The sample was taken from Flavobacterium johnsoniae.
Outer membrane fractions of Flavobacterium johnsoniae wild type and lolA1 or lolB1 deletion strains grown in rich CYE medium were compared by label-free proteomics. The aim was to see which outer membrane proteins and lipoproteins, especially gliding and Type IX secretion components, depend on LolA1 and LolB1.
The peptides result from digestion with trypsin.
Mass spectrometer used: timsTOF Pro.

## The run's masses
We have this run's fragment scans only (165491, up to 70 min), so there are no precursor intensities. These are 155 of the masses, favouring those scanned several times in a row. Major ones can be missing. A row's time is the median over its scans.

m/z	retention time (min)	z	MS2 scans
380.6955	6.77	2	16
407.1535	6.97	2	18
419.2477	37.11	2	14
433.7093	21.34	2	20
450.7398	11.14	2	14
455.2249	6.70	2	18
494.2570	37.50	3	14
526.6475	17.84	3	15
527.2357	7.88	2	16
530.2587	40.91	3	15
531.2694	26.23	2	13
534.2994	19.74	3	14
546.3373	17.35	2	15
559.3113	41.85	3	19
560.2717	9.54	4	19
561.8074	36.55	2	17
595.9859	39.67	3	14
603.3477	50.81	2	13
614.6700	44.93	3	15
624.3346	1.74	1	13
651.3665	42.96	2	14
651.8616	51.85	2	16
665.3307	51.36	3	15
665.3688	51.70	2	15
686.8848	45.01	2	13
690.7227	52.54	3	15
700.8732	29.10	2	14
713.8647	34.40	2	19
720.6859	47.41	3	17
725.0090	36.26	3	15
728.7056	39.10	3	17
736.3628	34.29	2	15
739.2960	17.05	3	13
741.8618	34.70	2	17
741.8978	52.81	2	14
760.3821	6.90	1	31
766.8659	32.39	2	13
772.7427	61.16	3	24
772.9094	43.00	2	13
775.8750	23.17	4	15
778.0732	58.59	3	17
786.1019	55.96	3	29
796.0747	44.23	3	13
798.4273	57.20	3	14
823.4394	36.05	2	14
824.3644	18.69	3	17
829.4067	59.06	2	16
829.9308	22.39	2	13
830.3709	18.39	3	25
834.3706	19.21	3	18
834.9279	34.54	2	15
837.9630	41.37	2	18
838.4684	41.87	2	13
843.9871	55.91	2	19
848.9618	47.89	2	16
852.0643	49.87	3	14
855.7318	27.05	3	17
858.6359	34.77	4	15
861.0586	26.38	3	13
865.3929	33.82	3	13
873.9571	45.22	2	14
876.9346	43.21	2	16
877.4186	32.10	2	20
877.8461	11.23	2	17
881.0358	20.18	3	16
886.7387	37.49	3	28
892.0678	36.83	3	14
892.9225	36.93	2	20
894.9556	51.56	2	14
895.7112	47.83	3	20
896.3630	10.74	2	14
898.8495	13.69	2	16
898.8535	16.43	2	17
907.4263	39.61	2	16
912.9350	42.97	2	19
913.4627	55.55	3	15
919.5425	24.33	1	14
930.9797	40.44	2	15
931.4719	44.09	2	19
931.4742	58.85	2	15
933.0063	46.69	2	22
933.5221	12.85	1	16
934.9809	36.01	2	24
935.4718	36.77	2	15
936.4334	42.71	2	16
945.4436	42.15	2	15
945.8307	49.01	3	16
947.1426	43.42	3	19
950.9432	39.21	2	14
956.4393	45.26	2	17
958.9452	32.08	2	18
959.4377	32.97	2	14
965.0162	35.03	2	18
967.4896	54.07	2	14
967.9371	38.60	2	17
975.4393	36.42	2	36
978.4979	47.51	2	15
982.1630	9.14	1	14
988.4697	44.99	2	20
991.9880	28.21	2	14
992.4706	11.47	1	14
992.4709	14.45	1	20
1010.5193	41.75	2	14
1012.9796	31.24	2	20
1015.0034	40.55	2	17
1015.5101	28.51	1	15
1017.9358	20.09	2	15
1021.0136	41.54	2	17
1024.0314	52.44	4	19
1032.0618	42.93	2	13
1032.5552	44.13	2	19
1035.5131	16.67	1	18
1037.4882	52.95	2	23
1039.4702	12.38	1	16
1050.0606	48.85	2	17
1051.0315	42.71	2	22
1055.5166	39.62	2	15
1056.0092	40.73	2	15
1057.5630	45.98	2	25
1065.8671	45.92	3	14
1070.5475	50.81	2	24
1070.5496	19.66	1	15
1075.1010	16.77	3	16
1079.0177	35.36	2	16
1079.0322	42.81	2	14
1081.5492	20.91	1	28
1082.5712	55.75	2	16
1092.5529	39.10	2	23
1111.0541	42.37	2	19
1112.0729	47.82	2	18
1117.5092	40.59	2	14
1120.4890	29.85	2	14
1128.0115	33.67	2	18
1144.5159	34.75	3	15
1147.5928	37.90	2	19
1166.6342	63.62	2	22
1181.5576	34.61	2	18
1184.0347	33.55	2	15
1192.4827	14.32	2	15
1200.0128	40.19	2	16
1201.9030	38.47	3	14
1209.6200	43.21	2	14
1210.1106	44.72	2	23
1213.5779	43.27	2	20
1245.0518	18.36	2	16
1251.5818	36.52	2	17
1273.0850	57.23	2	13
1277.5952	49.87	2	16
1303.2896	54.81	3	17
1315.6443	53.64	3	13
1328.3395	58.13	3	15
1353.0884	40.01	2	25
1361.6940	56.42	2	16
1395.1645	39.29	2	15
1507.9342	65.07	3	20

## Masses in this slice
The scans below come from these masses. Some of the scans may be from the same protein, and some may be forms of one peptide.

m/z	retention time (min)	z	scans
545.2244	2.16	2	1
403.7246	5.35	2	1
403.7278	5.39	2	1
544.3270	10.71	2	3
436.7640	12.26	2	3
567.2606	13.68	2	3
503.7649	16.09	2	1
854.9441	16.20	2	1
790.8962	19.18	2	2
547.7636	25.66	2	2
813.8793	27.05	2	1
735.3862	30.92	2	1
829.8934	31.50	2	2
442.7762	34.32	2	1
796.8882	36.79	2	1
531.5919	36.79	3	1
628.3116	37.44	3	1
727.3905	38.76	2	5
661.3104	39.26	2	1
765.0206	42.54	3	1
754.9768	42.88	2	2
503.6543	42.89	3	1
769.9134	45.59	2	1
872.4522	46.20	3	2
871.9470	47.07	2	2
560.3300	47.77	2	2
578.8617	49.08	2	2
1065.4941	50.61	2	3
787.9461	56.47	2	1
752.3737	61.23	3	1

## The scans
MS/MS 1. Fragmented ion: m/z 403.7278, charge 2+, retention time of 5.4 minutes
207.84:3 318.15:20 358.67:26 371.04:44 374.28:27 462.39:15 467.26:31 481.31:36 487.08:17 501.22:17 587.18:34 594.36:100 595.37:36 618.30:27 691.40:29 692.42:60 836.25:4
Fragment ions: y3+ (374.28) | y5+ (594.36) | y6+ (691.40)
Proposed peptides:
1. DPGYVKK: high
From: WGR domain protein (Fjoh_4733, A5FAP3)

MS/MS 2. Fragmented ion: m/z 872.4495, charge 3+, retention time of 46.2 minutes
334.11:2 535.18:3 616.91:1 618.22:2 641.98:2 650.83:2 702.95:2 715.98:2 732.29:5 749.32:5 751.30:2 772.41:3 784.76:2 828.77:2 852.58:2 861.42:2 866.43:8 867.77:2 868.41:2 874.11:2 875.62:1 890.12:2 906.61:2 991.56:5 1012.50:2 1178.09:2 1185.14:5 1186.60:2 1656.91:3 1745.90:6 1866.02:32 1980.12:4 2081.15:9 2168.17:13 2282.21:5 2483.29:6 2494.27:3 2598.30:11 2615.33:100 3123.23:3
Fragment ions: b3+ (334.11) | b5+ (535.18) | b6-H2O+ (618.22) | b7-NH3+ (732.29) | b7+ (749.32) | y13++ (772.41) | p-H2O+++ (866.43) | b21-NH3++ (1178.09) | y21++ (1185.14) | b21++ (1186.60) | y14+ (1656.91) | y17+ (1980.12) | y18+ (2081.15) | y19+ (2168.17) | y20+ (2282.21)
Proposed peptides:
1. MDSNSTLPLLSFPSHKPYWVAPK: high
From: WGR domain protein (Fjoh_4733, A5FAP3)

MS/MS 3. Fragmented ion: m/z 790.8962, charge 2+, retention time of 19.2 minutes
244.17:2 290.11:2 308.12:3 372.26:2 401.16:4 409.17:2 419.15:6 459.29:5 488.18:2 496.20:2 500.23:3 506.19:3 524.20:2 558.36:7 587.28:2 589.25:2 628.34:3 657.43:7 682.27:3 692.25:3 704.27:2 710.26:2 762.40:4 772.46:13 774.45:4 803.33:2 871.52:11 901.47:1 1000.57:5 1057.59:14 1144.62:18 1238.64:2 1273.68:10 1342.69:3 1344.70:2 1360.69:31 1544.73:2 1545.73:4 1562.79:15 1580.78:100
Fragment ions: y2+ (244.17) | b3-H2O+ (290.11) | b3+ (308.12) | y3+ (372.26) | b4-H2O+ (419.15) | y4+ (459.29) | a5+ (496.20) | b5-H2O+ (506.19) | b5+ (524.20) | y5+ (558.36) | y12-H2O++ (628.34) | y6+ (657.43) | a7+ (682.27) | b7-H2O+ (692.25) | b7+ (710.26) | y7+ (772.46) | y8+ (871.52) | y9+ (1000.57) | y10+ (1057.59) | y11+ (1144.62) | y12+ (1273.68) | y13-H2O+ (1342.69) | y13+ (1360.69) | p+ (1580.78)
Proposed peptides:
1. GYSESGEVDVVSKPK: very high
From: WGR domain protein (Fjoh_4733, A5FAP3)

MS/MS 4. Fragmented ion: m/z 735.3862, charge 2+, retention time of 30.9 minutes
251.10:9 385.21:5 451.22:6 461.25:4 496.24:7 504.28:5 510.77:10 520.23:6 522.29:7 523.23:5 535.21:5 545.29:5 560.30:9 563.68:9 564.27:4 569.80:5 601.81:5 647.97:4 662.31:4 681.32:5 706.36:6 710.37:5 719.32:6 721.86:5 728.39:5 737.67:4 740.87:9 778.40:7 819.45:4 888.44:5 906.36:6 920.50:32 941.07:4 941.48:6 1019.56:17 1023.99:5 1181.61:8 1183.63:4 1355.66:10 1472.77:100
Fragment ions: b4+ (451.22) | y6+ (706.36) | y7+ (819.45) | y8+ (920.50) | y9+ (1019.56)
Proposed peptides:
1. LSSYVTLM[Oxidation]QGNIK: high
From: WGR domain protein (Fjoh_4733, A5FAP3)

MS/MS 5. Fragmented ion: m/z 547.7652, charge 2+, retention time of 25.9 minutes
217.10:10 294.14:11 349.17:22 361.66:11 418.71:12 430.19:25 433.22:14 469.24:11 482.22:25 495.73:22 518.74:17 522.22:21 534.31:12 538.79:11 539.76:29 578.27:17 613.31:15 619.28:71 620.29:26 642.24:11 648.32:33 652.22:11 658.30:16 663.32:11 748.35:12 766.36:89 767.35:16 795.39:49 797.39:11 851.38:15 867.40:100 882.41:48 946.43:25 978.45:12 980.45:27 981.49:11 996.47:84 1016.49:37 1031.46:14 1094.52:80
Fragment ions: y3+ (482.22) | b5+ (613.31) | y4+ (619.28) | y6+ (867.40) | p+ (1094.52)
Proposed peptides:
1. NITFHC[Carbamidomethyl]FR: very high
From: Phage integrase family protein (Fjoh_2633, A5FGL3)
Probably co-isolated: VNSFDLADSK (2+), giving y3+ (349.17) | y6+ (648.32) | y7+ (795.39) | y9+ (996.47)

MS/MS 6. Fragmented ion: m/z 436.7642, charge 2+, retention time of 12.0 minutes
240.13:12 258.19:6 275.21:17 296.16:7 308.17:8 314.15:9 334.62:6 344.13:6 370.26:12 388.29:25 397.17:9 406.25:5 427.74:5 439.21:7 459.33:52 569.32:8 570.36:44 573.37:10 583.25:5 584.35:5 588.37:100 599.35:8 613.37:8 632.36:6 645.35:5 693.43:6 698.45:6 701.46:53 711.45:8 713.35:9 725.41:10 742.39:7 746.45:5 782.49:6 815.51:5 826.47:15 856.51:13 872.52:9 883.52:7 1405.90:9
Fragment ions: y2+ (275.21) | y3+ (388.29) | b4-NH3+ (397.17) | y4+ (459.33) | y5-H2O+ (570.36) | y5+ (588.37) | y6+ (701.46) | y7+ (815.51) | p+ (872.52)
Proposed peptides:
1. GNIEALKK: very high
From: WGR domain protein (Fjoh_4733, A5FAP3)

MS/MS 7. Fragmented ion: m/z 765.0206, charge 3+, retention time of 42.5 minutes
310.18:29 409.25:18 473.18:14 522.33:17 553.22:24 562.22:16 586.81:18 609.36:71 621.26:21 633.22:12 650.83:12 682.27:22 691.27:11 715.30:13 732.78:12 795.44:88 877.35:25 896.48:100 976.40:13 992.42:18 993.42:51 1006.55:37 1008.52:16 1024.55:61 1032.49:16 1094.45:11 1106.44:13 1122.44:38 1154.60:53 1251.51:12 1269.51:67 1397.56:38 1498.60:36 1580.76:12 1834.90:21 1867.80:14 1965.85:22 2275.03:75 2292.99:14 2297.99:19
Fragment ions: y2+ (310.18) | y3+ (409.25) | y4+ (522.33) | b9-NH3++ (553.22) | y5+ (609.36) | y10++ (650.83) | b6+ (715.30) | y6+ (795.44) | b14-H2O++ (877.35) | y7+ (896.48) | y8-H2O+ (1006.55) | y8+ (1024.55) | y16++ (1032.49) | a9+ (1094.45) | b9+ (1122.44) | y9-NH3+ (1154.60) | b10-H2O+ (1251.51) | b10+ (1269.51) | b11+ (1397.56) | b12+ (1498.60) | b15-NH3+ (1867.80) | b16-H2O+ (1965.85)
Proposed peptides:
1. DNDKQNYDEFQTWSIVYK: very high
From: WGR domain protein (Fjoh_4733, A5FAP3)

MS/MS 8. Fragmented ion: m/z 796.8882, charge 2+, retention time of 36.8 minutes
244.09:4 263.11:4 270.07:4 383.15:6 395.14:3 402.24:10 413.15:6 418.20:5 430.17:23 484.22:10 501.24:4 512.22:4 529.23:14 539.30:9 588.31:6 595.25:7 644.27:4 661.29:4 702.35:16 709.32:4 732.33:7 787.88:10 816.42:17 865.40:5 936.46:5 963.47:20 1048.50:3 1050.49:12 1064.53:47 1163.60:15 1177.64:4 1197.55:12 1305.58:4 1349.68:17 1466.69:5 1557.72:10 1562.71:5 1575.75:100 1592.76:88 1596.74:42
Fragment ions: b2+ (244.09) | y3+ (402.24) | b3-NH3+ (413.15) | b3+ (430.17) | a4+ (501.24) | b4-NH3+ (512.22) | b4+ (529.23) | y4+ (539.30) | b10-H2O++ (644.27) | p-H2O++ (787.88) | y6+ (816.42) | y7+ (963.47) | y8+ (1064.53) | y9+ (1163.60) | b10+ (1305.58) | y10+ (1349.68) | p+ (1592.76)
Proposed peptides:
1. QDWVTFNYHNLR: very high
From: WGR domain protein (Fjoh_4733, A5FAP3)

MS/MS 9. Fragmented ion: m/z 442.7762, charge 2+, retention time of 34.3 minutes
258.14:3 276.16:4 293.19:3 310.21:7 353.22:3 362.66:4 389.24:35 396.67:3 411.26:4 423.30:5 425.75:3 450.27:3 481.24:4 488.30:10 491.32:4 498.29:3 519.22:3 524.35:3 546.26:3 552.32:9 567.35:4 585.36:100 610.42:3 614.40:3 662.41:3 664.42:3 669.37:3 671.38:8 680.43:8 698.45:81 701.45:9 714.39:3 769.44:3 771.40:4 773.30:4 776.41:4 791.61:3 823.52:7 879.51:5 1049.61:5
Fragment ions: y2-H2O+ (258.14) | y2+ (276.16) | y5++ (293.19) | internal VLP (310.21) | y3+ (389.24) | internal LPVL (423.30) | y4+ (488.30) | y5-H2O+ (567.35) | y5+ (585.36) | y6-H2O+ (680.43) | y6+ (698.45)
Proposed peptides:
1. SVLPVLEK: very high
From: WGR domain protein (Fjoh_4733, A5FAP3)

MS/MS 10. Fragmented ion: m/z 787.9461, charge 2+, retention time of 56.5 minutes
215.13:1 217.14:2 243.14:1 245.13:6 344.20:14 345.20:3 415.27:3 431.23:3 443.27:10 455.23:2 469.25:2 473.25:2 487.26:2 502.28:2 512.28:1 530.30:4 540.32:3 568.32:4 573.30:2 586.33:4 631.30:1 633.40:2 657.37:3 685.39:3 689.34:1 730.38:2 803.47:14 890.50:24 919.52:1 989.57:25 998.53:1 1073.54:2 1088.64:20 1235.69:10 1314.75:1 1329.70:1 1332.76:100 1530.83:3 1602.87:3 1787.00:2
Fragment ions: internal PF-CO (217.14) | b2+ (243.14) | internal PF (245.13) | internal PFV (344.20) | internal PFVV (443.27) | b4-H2O+ (469.25) | b4+ (487.26) | internal PFVVS (530.30) | b5-H2O+ (568.32) | b5+ (586.33) | b6+ (685.39) | y7+ (803.47) | y8+ (890.50) | y9+ (989.57) | b9-H2O+ (998.53) | y10+ (1088.64) | y11+ (1235.69) | y12-H2O+ (1314.75) | y12+ (1332.76)
Proposed peptides:
1. EIPFVVSPFVAEIK: high
From: WGR domain protein (Fjoh_4733, A5FAP3)

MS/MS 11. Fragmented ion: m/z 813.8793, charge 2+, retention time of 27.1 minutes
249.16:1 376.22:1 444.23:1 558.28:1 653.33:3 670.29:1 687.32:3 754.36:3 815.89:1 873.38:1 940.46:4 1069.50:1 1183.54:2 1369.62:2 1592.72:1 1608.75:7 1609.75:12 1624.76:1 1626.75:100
Fragment ions: y3+ (376.22) | b3+ (444.23) | b4+ (558.28) | y5+ (653.33) | b5-NH3+ (670.29) | b5+ (687.32) | y6+ (754.36) | b6+ (873.38) | y7+ (940.46) | y8+ (1069.50) | y9+ (1183.54) | y10+ (1369.62) | p+ (1626.75)
Proposed peptides:
1. EKWNEWTNYQTK: very high
From: WGR domain protein (Fjoh_4733, A5FAP3)

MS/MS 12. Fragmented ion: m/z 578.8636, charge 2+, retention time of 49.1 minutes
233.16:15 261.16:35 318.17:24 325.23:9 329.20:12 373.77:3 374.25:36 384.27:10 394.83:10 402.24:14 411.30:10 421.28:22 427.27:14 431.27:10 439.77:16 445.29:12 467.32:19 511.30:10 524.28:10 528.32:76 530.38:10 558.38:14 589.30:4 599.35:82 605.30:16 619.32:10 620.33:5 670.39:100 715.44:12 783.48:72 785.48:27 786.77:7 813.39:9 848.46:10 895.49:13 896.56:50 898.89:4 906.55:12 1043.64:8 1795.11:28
Fragment ions: a2+ (233.16) | b2+ (261.16) | b3+ (374.25) | y5+ (431.27) | internal FLLA (445.29) | y6+ (528.32) | y7+ (599.35) | y8+ (670.39) | y9+ (783.48) | b9+ (896.56) | y11+ (1043.64)
Proposed peptides:
1. LFLLAAPLGGGK: very high
From: Phage integrase family protein (Fjoh_2633, A5FGL3)

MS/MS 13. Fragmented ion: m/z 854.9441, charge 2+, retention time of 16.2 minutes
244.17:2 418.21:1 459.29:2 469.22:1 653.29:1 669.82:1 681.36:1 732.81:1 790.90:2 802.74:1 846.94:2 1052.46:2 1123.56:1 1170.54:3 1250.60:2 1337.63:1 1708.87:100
Fragment ions: y2+ (244.17) | b4-H2O+ (418.21) | y4+ (459.29) | b9++ (469.22) | y15++ (790.90) | b10+ (1052.46) | b12+ (1250.60) | b13+ (1337.63)
Proposed peptides:
1. KGYSESGEVDVVSKPK: high
From: WGR domain protein (Fjoh_4733, A5FAP3)

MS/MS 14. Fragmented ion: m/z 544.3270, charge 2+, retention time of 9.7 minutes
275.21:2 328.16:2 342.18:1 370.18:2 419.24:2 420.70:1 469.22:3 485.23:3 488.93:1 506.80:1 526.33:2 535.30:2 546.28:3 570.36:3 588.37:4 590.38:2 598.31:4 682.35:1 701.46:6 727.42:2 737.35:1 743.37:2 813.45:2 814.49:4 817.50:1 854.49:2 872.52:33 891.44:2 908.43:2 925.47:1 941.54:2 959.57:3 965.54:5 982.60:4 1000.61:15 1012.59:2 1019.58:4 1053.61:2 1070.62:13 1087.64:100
Against scan 6, this peptide measures about 215.13 Da heavier. Recurring here: scan 6's y2+, y5+ and y6+.
Fragment ions: y2+ (275.21) | b7-NH3++ (342.18) | b4-NH3+ (370.18) | y5-H2O+ (570.36) | y5+ (588.37) | b7-H2O+ (682.35) | y6+ (701.46) | b8+ (813.45) | y8+ (872.52) | b9+ (941.54) | y9-H2O+ (982.60) | y9+ (1000.61) | p+ (1087.64)
Proposed peptides:
1. SKGNIEALKK: very high
From: WGR domain protein (Fjoh_4733, A5FAP3)

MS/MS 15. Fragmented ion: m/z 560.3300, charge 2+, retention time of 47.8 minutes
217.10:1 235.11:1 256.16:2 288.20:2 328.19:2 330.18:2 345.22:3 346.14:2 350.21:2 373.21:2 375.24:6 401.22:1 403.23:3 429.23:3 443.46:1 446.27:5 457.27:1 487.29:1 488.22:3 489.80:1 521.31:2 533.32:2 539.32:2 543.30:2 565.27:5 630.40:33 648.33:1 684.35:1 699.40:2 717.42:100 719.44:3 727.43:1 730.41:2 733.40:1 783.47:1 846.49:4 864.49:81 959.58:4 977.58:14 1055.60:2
Fragment ions: internal FS-H2O (217.10) | internal FS (235.11) | y2+ (288.20) | y3-NH3+ (328.19) | y3+ (345.22) | y7-H2O++ (350.21) | b4+ (403.23) | y4+ (446.27) | b6-H2O+ (543.30) | y6+ (630.40) | y7+ (717.42) | y8-H2O+ (846.49) | y8+ (864.49) | y9-H2O+ (959.58) | y9+ (977.58)
Proposed peptides:
1. AALFSALTGLR: very high
From: Phage integrase family protein (Fjoh_2633, A5FGL3)

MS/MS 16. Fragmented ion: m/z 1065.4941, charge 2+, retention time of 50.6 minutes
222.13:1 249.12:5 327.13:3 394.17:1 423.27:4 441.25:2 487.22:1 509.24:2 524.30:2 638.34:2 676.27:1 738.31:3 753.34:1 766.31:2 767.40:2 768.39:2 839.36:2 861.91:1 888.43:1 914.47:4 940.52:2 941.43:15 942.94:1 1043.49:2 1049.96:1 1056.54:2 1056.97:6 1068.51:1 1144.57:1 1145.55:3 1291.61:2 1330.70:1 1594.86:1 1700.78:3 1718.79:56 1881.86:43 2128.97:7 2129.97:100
Fragment ions: b2+ (249.12) | b3-H2O+ (394.17) | y3+ (423.27) | b4+ (509.24) | y4+ (524.30) | y5+ (638.34) | b6+ (738.31) | y6+ (767.40) | b7+ (839.36) | y7+ (914.47) | y15++ (941.43) | y8+ (1043.49) | p-NH3++ (1056.97) | y9+ (1144.57) | y10+ (1291.61) | y14-H2O+ (1700.78) | y14+ (1718.79) | y15+ (1881.86) | p+ (2129.97)
Proposed peptides:
1. TFYPNDTFTEFENTYLK: very high
From: WGR domain protein (Fjoh_4733, A5FAP3)

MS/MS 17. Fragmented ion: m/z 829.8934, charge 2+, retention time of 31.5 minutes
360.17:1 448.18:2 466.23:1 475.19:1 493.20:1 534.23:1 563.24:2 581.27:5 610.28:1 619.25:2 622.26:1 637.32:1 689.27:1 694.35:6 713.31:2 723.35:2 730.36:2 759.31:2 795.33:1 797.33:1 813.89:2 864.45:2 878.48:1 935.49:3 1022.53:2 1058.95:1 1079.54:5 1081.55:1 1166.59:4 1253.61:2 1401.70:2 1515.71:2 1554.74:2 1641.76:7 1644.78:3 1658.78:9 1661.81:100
Fragment ions: b5-H2O+ (475.19) | b5+ (493.20) | y9+ (1079.54) | y10+ (1166.59) | y14-NH3+ (1554.74) | p+ (1658.78)
Proposed peptides:
1. SFSNGSLNFSQIDSR: low
From: a variant or close relative of Phage integrase family protein (Fjoh_2633, A5FGL3), if the peptide is right

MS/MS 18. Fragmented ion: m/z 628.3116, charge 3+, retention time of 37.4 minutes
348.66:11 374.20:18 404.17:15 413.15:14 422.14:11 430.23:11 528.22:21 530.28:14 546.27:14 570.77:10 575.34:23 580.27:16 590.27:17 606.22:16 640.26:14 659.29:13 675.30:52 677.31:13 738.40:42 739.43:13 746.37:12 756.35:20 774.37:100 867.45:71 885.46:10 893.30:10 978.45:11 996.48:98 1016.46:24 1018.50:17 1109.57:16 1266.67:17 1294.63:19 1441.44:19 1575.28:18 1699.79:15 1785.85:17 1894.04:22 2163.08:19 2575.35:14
Fragment ions: y5+ (575.34) | b6+ (675.30) | y6+ (738.40) | a7+ (746.37) | b7-H2O+ (756.35) | b7+ (774.37) | y7+ (867.45) | y8+ (996.48) | y9+ (1109.57)
Proposed peptides:
1. TKNSDEVIEEYDSIIK: high
From: WGR domain protein (Fjoh_4733, A5FAP3)

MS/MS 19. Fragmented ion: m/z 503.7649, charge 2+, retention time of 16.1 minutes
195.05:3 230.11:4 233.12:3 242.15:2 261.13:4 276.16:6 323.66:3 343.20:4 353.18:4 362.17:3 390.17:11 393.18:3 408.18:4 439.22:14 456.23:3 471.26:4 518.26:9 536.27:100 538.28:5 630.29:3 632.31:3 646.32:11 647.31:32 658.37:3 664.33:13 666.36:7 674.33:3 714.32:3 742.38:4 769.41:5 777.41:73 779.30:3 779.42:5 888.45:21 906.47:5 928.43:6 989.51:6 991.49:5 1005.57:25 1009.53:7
Fragment ions: b2+ (230.11) | y2+ (276.16) | y5-H2O++ (323.66) | b3+ (343.20) | internal PYE (390.17) | y3+ (439.22) | b4+ (471.26) | y4-H2O+ (518.26) | y4+ (536.27) | y5-H2O+ (646.32) | y5-NH3+ (647.31) | y5+ (664.33) | y6+ (777.41) | y7-NH3+ (888.45)
Proposed peptides:
1. TQLQPYEK: very high
From: WGR domain protein (Fjoh_4733, A5FAP3)

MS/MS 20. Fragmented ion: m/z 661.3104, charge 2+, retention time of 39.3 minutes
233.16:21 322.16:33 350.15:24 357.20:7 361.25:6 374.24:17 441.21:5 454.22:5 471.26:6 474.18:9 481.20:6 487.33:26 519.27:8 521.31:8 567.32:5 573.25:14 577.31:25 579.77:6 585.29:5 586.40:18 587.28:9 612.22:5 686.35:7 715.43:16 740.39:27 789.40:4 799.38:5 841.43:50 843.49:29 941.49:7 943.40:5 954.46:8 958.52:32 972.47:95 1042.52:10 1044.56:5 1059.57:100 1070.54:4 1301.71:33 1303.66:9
Fragment ions: a2+ (322.16) | b2+ (350.15) | y3+ (361.25) | y9++ (579.77) | y6+ (740.39) | y7+ (841.43) | y8-H2O+ (954.46) | y8+ (972.47)
Proposed peptides:
1. YWMTYTDLTK: very high
From: WGR domain protein (Fjoh_4733, A5FAP3)
Probably co-isolated: FLTDQEVINLK (2+), giving y3+ (374.24) | y4+ (487.33) | y5+ (586.40) | y6+ (715.43) | y7+ (843.49) | y8+ (958.52) | y9+ (1059.57)

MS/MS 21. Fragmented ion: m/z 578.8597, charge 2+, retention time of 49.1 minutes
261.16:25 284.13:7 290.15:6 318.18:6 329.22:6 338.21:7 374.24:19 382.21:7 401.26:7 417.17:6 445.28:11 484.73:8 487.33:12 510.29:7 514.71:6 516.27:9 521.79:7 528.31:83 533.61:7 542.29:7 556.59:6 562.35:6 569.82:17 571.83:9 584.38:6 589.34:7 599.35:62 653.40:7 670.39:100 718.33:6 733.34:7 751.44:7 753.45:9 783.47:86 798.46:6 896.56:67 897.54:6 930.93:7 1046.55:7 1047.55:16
The same precursor as scan 12 and at about the same time. Shared peaks include that scan's b2+, b9+, y6+, y7+, y8+ and y9+.
Fragment ions: b2+ (261.16) | y4+ (318.18) | b3+ (374.24) | internal PLGGG (382.21) | internal FLLA (445.28) | b4+ (487.33) | y6+ (528.31) | y7+ (599.35) | y8+ (670.39) | y9+ (783.47) | b9+ (896.56)
Proposed peptides:
1. LFLLAAPLGGGK: very high
From: Phage integrase family protein (Fjoh_2633, A5FGL3)

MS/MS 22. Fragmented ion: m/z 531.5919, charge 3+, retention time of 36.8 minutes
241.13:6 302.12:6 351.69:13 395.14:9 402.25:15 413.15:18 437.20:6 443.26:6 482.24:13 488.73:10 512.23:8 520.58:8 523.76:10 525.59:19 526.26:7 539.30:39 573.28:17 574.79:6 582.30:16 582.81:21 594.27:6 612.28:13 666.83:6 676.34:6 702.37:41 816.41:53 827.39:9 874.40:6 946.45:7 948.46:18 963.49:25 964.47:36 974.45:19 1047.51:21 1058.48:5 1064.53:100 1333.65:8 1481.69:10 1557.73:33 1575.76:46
Same neutral mass as scan 8, in a different charge state and at about the same time. The peaks in common include that scan's y3+, y4+, y6+, y7+ and y8+.
Fragment ions: y5++ (351.69) | y3+ (402.25) | b3-NH3+ (413.15) | y7++ (482.24) | y8-H2O++ (523.76) | p-H2O+++ (525.59) | y4+ (539.30) | y9-H2O++ (573.28) | y9++ (582.30) | y9++ isotope (582.81) | b5-H2O+ (612.28) | y10-NH3++ (666.83) | y5+ (702.37) | y6+ (816.41) | y7-NH3+ (946.45) | y7+ (963.49) | y8-NH3+ (1047.51) | y8+ (1064.53)
Proposed peptides:
1. QDWVTFNYHNLR: very high
From: WGR domain protein (Fjoh_4733, A5FAP3)

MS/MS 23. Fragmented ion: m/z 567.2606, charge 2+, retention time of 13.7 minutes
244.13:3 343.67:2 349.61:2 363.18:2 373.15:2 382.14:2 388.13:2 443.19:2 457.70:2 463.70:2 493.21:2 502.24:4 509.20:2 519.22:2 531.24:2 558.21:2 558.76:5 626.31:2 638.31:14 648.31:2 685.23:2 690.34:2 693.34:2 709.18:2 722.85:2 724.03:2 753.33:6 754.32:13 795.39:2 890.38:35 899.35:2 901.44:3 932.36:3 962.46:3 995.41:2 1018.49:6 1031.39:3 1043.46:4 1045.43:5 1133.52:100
Fragment ions: b2+ (244.13) | b3-H2O+ (363.18) | b7-NH3++ (443.19) | y5+ (638.31) | y6+ (753.33) | y7+ (890.38) | y8+ (1018.49) | p+ (1133.52)
Proposed peptides:
1. DKHDYGWGR: very high
From: WGR domain protein (Fjoh_4733, A5FAP3)

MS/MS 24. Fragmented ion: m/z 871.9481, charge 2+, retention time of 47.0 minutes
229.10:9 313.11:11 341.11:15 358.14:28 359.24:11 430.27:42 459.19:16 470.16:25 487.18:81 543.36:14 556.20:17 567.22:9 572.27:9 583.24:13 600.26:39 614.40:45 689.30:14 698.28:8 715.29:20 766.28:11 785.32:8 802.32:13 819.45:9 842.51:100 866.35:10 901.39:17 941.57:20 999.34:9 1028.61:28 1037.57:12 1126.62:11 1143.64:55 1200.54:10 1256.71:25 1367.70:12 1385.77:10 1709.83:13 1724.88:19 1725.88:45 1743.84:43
Fragment ions: b3-NH3+ (341.11) | b3+ (358.14) | y3+ (359.24) | y4+ (430.27) | b4-NH3+ (470.16) | b4+ (487.18) | y5+ (543.36) | a5+ (572.27) | b5-NH3+ (583.24) | b5+ (600.26) | y6+ (614.40) | b6+ (715.29) | b7+ (802.32) | y8+ (842.51) | b8+ (901.39) | y9+ (941.57) | y10+ (1028.61) | y11-NH3+ (1126.62) | y11+ (1143.64) | b11+ (1200.54) | y12+ (1256.71) | y13+ (1385.77)
Proposed peptides:
1. NNEEIDSVDLAIAIAR: very high
From: WGR domain protein (Fjoh_4733, A5FAP3)

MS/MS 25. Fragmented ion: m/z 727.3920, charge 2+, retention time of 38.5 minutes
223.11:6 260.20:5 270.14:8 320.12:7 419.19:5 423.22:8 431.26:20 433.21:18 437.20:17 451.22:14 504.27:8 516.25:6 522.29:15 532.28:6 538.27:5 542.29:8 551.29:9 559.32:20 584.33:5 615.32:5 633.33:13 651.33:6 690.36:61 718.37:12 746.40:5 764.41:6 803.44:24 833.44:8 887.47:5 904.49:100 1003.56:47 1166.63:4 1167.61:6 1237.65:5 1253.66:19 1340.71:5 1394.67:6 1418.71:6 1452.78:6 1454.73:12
Compared with scan 4, the neutral mass is about 15.99 Da lighter. Shared peaks include scan 4's b4+. Shifted by that mass: that scan's y6+ to 690.36, y7+ to 803.44, y8+ to 904.49, y9+ to 1003.56.
Fragment ions: y2+ (260.20) | b3-H2O+ (270.14) | a4+ (423.22) | y4+ (431.26) | b4-H2O+ (433.21) | internal SSYV (437.20) | b4+ (451.22) | b5-H2O+ (532.28) | y5-NH3+ (542.29) | y5+ (559.32) | b6-H2O+ (633.33) | b6+ (651.33) | y6+ (690.36) | p-H2O++ (718.37) | b7-H2O+ (746.40) | b7+ (764.41) | y7+ (803.44) | y8-NH3+ (887.47) | y8+ (904.49) | y9+ (1003.56) | y10+ (1166.63) | y11+ (1253.66)
Proposed peptides:
1. LSSYVTLMQGNIK: very high
From: WGR domain protein (Fjoh_4733, A5FAP3)

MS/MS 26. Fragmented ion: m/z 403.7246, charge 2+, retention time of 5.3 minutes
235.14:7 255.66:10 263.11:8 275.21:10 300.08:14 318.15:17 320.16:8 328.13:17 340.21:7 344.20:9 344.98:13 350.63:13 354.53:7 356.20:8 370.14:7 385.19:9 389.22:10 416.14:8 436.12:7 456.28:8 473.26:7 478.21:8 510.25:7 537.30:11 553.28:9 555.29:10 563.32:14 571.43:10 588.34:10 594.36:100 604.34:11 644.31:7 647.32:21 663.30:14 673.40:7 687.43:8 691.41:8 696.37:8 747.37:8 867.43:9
Fragment ions: y2+ (275.21) | internal PGY (318.15) | y5+ (594.36) | y6+ (691.41)
Proposed peptides:
1. DPGYVKK: high
From: WGR domain protein (Fjoh_4733, A5FAP3)

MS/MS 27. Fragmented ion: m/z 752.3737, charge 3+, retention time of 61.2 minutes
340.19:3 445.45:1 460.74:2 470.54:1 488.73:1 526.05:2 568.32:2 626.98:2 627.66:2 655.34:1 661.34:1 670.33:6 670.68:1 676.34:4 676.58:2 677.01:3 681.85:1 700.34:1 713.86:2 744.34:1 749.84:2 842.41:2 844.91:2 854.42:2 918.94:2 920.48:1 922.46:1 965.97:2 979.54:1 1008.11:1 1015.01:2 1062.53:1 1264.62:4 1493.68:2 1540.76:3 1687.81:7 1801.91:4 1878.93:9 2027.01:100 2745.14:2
Fragment ions: internal IPE (340.19) | y7++ (460.74) | y5+ (670.33) | y16+++ (676.34) | y11++ (713.86) | y7+ (920.48) | y12+ (1540.76) | y13+ (1687.81) | y16+ (2027.01)
Proposed peptides:
1. DIPELFNYETILHNSFFR: high
From: WGR domain protein (Fjoh_4733, A5FAP3)

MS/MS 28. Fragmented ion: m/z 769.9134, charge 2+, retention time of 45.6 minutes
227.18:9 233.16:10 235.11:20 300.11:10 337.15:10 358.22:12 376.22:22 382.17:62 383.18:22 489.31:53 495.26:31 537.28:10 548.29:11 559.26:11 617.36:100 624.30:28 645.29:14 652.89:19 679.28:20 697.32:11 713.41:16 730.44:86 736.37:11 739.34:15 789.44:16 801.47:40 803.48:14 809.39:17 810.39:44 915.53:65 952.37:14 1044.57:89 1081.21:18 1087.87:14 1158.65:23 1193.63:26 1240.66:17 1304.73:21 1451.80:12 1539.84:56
Fragment ions: b2+ (235.11) | y3+ (376.22) | b3+ (382.17) | y4+ (489.31) | b4+ (495.26) | internal FFIE (537.28) | y5+ (617.36) | b5+ (624.30) | y6-NH3+ (713.41) | y6+ (730.44) | y7+ (801.47) | b7+ (809.39) | y8+ (915.53) | y9+ (1044.57) | y11+ (1304.73) | y12+ (1451.80)
Proposed peptides:
1. SFFIENAIQIQTK: very high
From: WGR domain protein (Fjoh_4733, A5FAP3)

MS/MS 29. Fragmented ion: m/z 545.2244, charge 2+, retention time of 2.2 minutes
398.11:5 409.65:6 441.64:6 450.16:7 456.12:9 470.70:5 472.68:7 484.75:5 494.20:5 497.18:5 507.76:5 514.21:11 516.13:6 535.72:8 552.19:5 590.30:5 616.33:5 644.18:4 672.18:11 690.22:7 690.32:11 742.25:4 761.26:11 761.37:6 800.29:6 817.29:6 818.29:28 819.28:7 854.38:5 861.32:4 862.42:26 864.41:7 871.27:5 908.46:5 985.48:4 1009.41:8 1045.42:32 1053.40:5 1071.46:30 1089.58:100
Fragment ions: none
Proposed peptides: not identified

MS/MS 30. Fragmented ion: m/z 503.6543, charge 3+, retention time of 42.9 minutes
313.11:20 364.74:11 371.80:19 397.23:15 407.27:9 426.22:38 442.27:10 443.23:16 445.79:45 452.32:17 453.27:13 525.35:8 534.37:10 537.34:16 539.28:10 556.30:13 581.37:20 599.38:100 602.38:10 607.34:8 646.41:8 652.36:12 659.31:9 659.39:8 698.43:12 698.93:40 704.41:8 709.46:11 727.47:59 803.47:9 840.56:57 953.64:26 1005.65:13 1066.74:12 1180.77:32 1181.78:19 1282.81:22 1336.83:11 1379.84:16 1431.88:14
Fragment ions: internal TNLL (442.27) | b4+ (443.23) | internal LIKP (452.32) | internal PLLE (453.27) | y9-NH3++ (525.35) | b5-NH3+ (539.28) | b5+ (556.30) | y5-H2O+ (581.37) | y5+ (599.38) | b6-NH3+ (652.36) | y12++ (698.43) | y6-H2O+ (709.46) | y6+ (727.47) | y7+ (840.56) | y8+ (953.64) | y9+ (1066.74) | y10+ (1180.77)
Proposed peptides:
1. INTNLLIKPLLEK: very high
From: WGR domain protein (Fjoh_4733, A5FAP3)

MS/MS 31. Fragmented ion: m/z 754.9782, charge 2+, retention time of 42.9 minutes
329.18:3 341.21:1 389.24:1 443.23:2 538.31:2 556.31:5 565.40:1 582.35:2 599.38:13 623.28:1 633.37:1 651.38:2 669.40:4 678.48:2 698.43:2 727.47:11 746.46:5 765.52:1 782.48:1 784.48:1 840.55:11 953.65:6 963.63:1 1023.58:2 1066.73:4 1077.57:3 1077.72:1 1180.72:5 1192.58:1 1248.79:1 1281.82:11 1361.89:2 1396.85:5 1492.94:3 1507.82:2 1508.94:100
Same neutral mass as scan 30, in a different charge state and at about the same time. Shared peaks include that scan's b4+, b5+, y5+, y6+, y7+, y8+, y9+ and y12++.
Fragment ions: b3+ (329.18) | y3+ (389.24) | b4+ (443.23) | b5+ (556.31) | y5-NH3+ (582.35) | y5+ (599.38) | b6-H2O+ (651.38) | b6+ (669.40) | y12++ (698.43) | y6+ (727.47) | p-NH3++ (746.46) | b7+ (782.48) | y7+ (840.55) | y8+ (953.65) | y9+ (1066.73) | y11+ (1281.82) | p+ (1508.94)
Proposed peptides:
1. INTNLLIKPLLEK: very high
From: WGR domain protein (Fjoh_4733, A5FAP3)

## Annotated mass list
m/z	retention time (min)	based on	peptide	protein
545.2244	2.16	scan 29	not assigned	-
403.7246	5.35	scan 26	DPGYVKK	WGR domain protein (A5FAP3)
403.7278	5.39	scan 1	DPGYVKK	WGR domain protein (A5FAP3)
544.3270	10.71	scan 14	SKGNIEALKK	WGR domain protein (A5FAP3)
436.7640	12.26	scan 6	GNIEALKK	WGR domain protein (A5FAP3)
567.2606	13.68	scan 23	DKHDYGWGR	WGR domain protein (A5FAP3)
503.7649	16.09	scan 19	TQLQPYEK	WGR domain protein (A5FAP3)
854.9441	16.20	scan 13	KGYSESGEVDVVSKPK	WGR domain protein (A5FAP3)
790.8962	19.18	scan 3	GYSESGEVDVVSKPK	WGR domain protein (A5FAP3)
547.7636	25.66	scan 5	NITFHC[Carbamidomethyl]FR	Phage integrase family protein (A5FGL3)
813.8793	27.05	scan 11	EKWNEWTNYQTK	WGR domain protein (A5FAP3)
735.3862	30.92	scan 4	LSSYVTLM[Oxidation]QGNIK	WGR domain protein (A5FAP3)
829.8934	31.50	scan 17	SFSNGSLNFSQIDSR (uncertain)	a variant or close relative of Phage integrase family protein (A5FGL3), if the peptide is right
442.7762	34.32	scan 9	SVLPVLEK	WGR domain protein (A5FAP3)
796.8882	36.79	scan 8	QDWVTFNYHNLR	WGR domain protein (A5FAP3)
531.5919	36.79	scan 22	QDWVTFNYHNLR	WGR domain protein (A5FAP3)
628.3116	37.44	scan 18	TKNSDEVIEEYDSIIK	WGR domain protein (A5FAP3)
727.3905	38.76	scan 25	LSSYVTLMQGNIK	WGR domain protein (A5FAP3)
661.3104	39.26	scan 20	YWMTYTDLTK	WGR domain protein (A5FAP3)
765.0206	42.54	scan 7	DNDKQNYDEFQTWSIVYK	WGR domain protein (A5FAP3)
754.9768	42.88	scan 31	INTNLLIKPLLEK	WGR domain protein (A5FAP3)
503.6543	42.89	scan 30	INTNLLIKPLLEK	WGR domain protein (A5FAP3)
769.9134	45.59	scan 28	SFFIENAIQIQTK	WGR domain protein (A5FAP3)
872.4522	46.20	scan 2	MDSNSTLPLLSFPSHKPYWVAPK	WGR domain protein (A5FAP3)
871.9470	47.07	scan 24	NNEEIDSVDLAIAIAR	WGR domain protein (A5FAP3)
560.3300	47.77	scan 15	AALFSALTGLR	Phage integrase family protein (A5FGL3)
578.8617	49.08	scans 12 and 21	LFLLAAPLGGGK	Phage integrase family protein (A5FGL3)
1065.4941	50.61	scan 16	TFYPNDTFTEFENTYLK	WGR domain protein (A5FAP3)
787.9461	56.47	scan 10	EIPFVVSPFVAEIK	WGR domain protein (A5FAP3)
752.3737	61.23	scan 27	DIPELFNYETILHNSFFR	WGR domain protein (A5FAP3)

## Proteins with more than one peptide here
- Scans 1, 2, 3, 4, 6, 7, 8, 9, 10, 11, 13, 14, 16, 18, 19, 20, 22, 23, 24, 25, 26, 27, 28, 30 and 31: 21 peptides of WGR domain protein (Fjoh_4733, A5FAP3). These scans cover residues 63-78, 82-97, 112-121, 129-154, 219-230, 278-313, 324-336, 419-426, 476-488, 569-576, 616-628, 633-655, 667-682, 750-780 and 783-794 of its 1030 residues.
- Scans 5, 12, 15 and 21: 3 peptides of Phage integrase family protein (Fjoh_2633, A5FGL3). These scans cover residues 183-194, 265-275 and 355-362 of its 419 residues. Scan 17 may belong here too.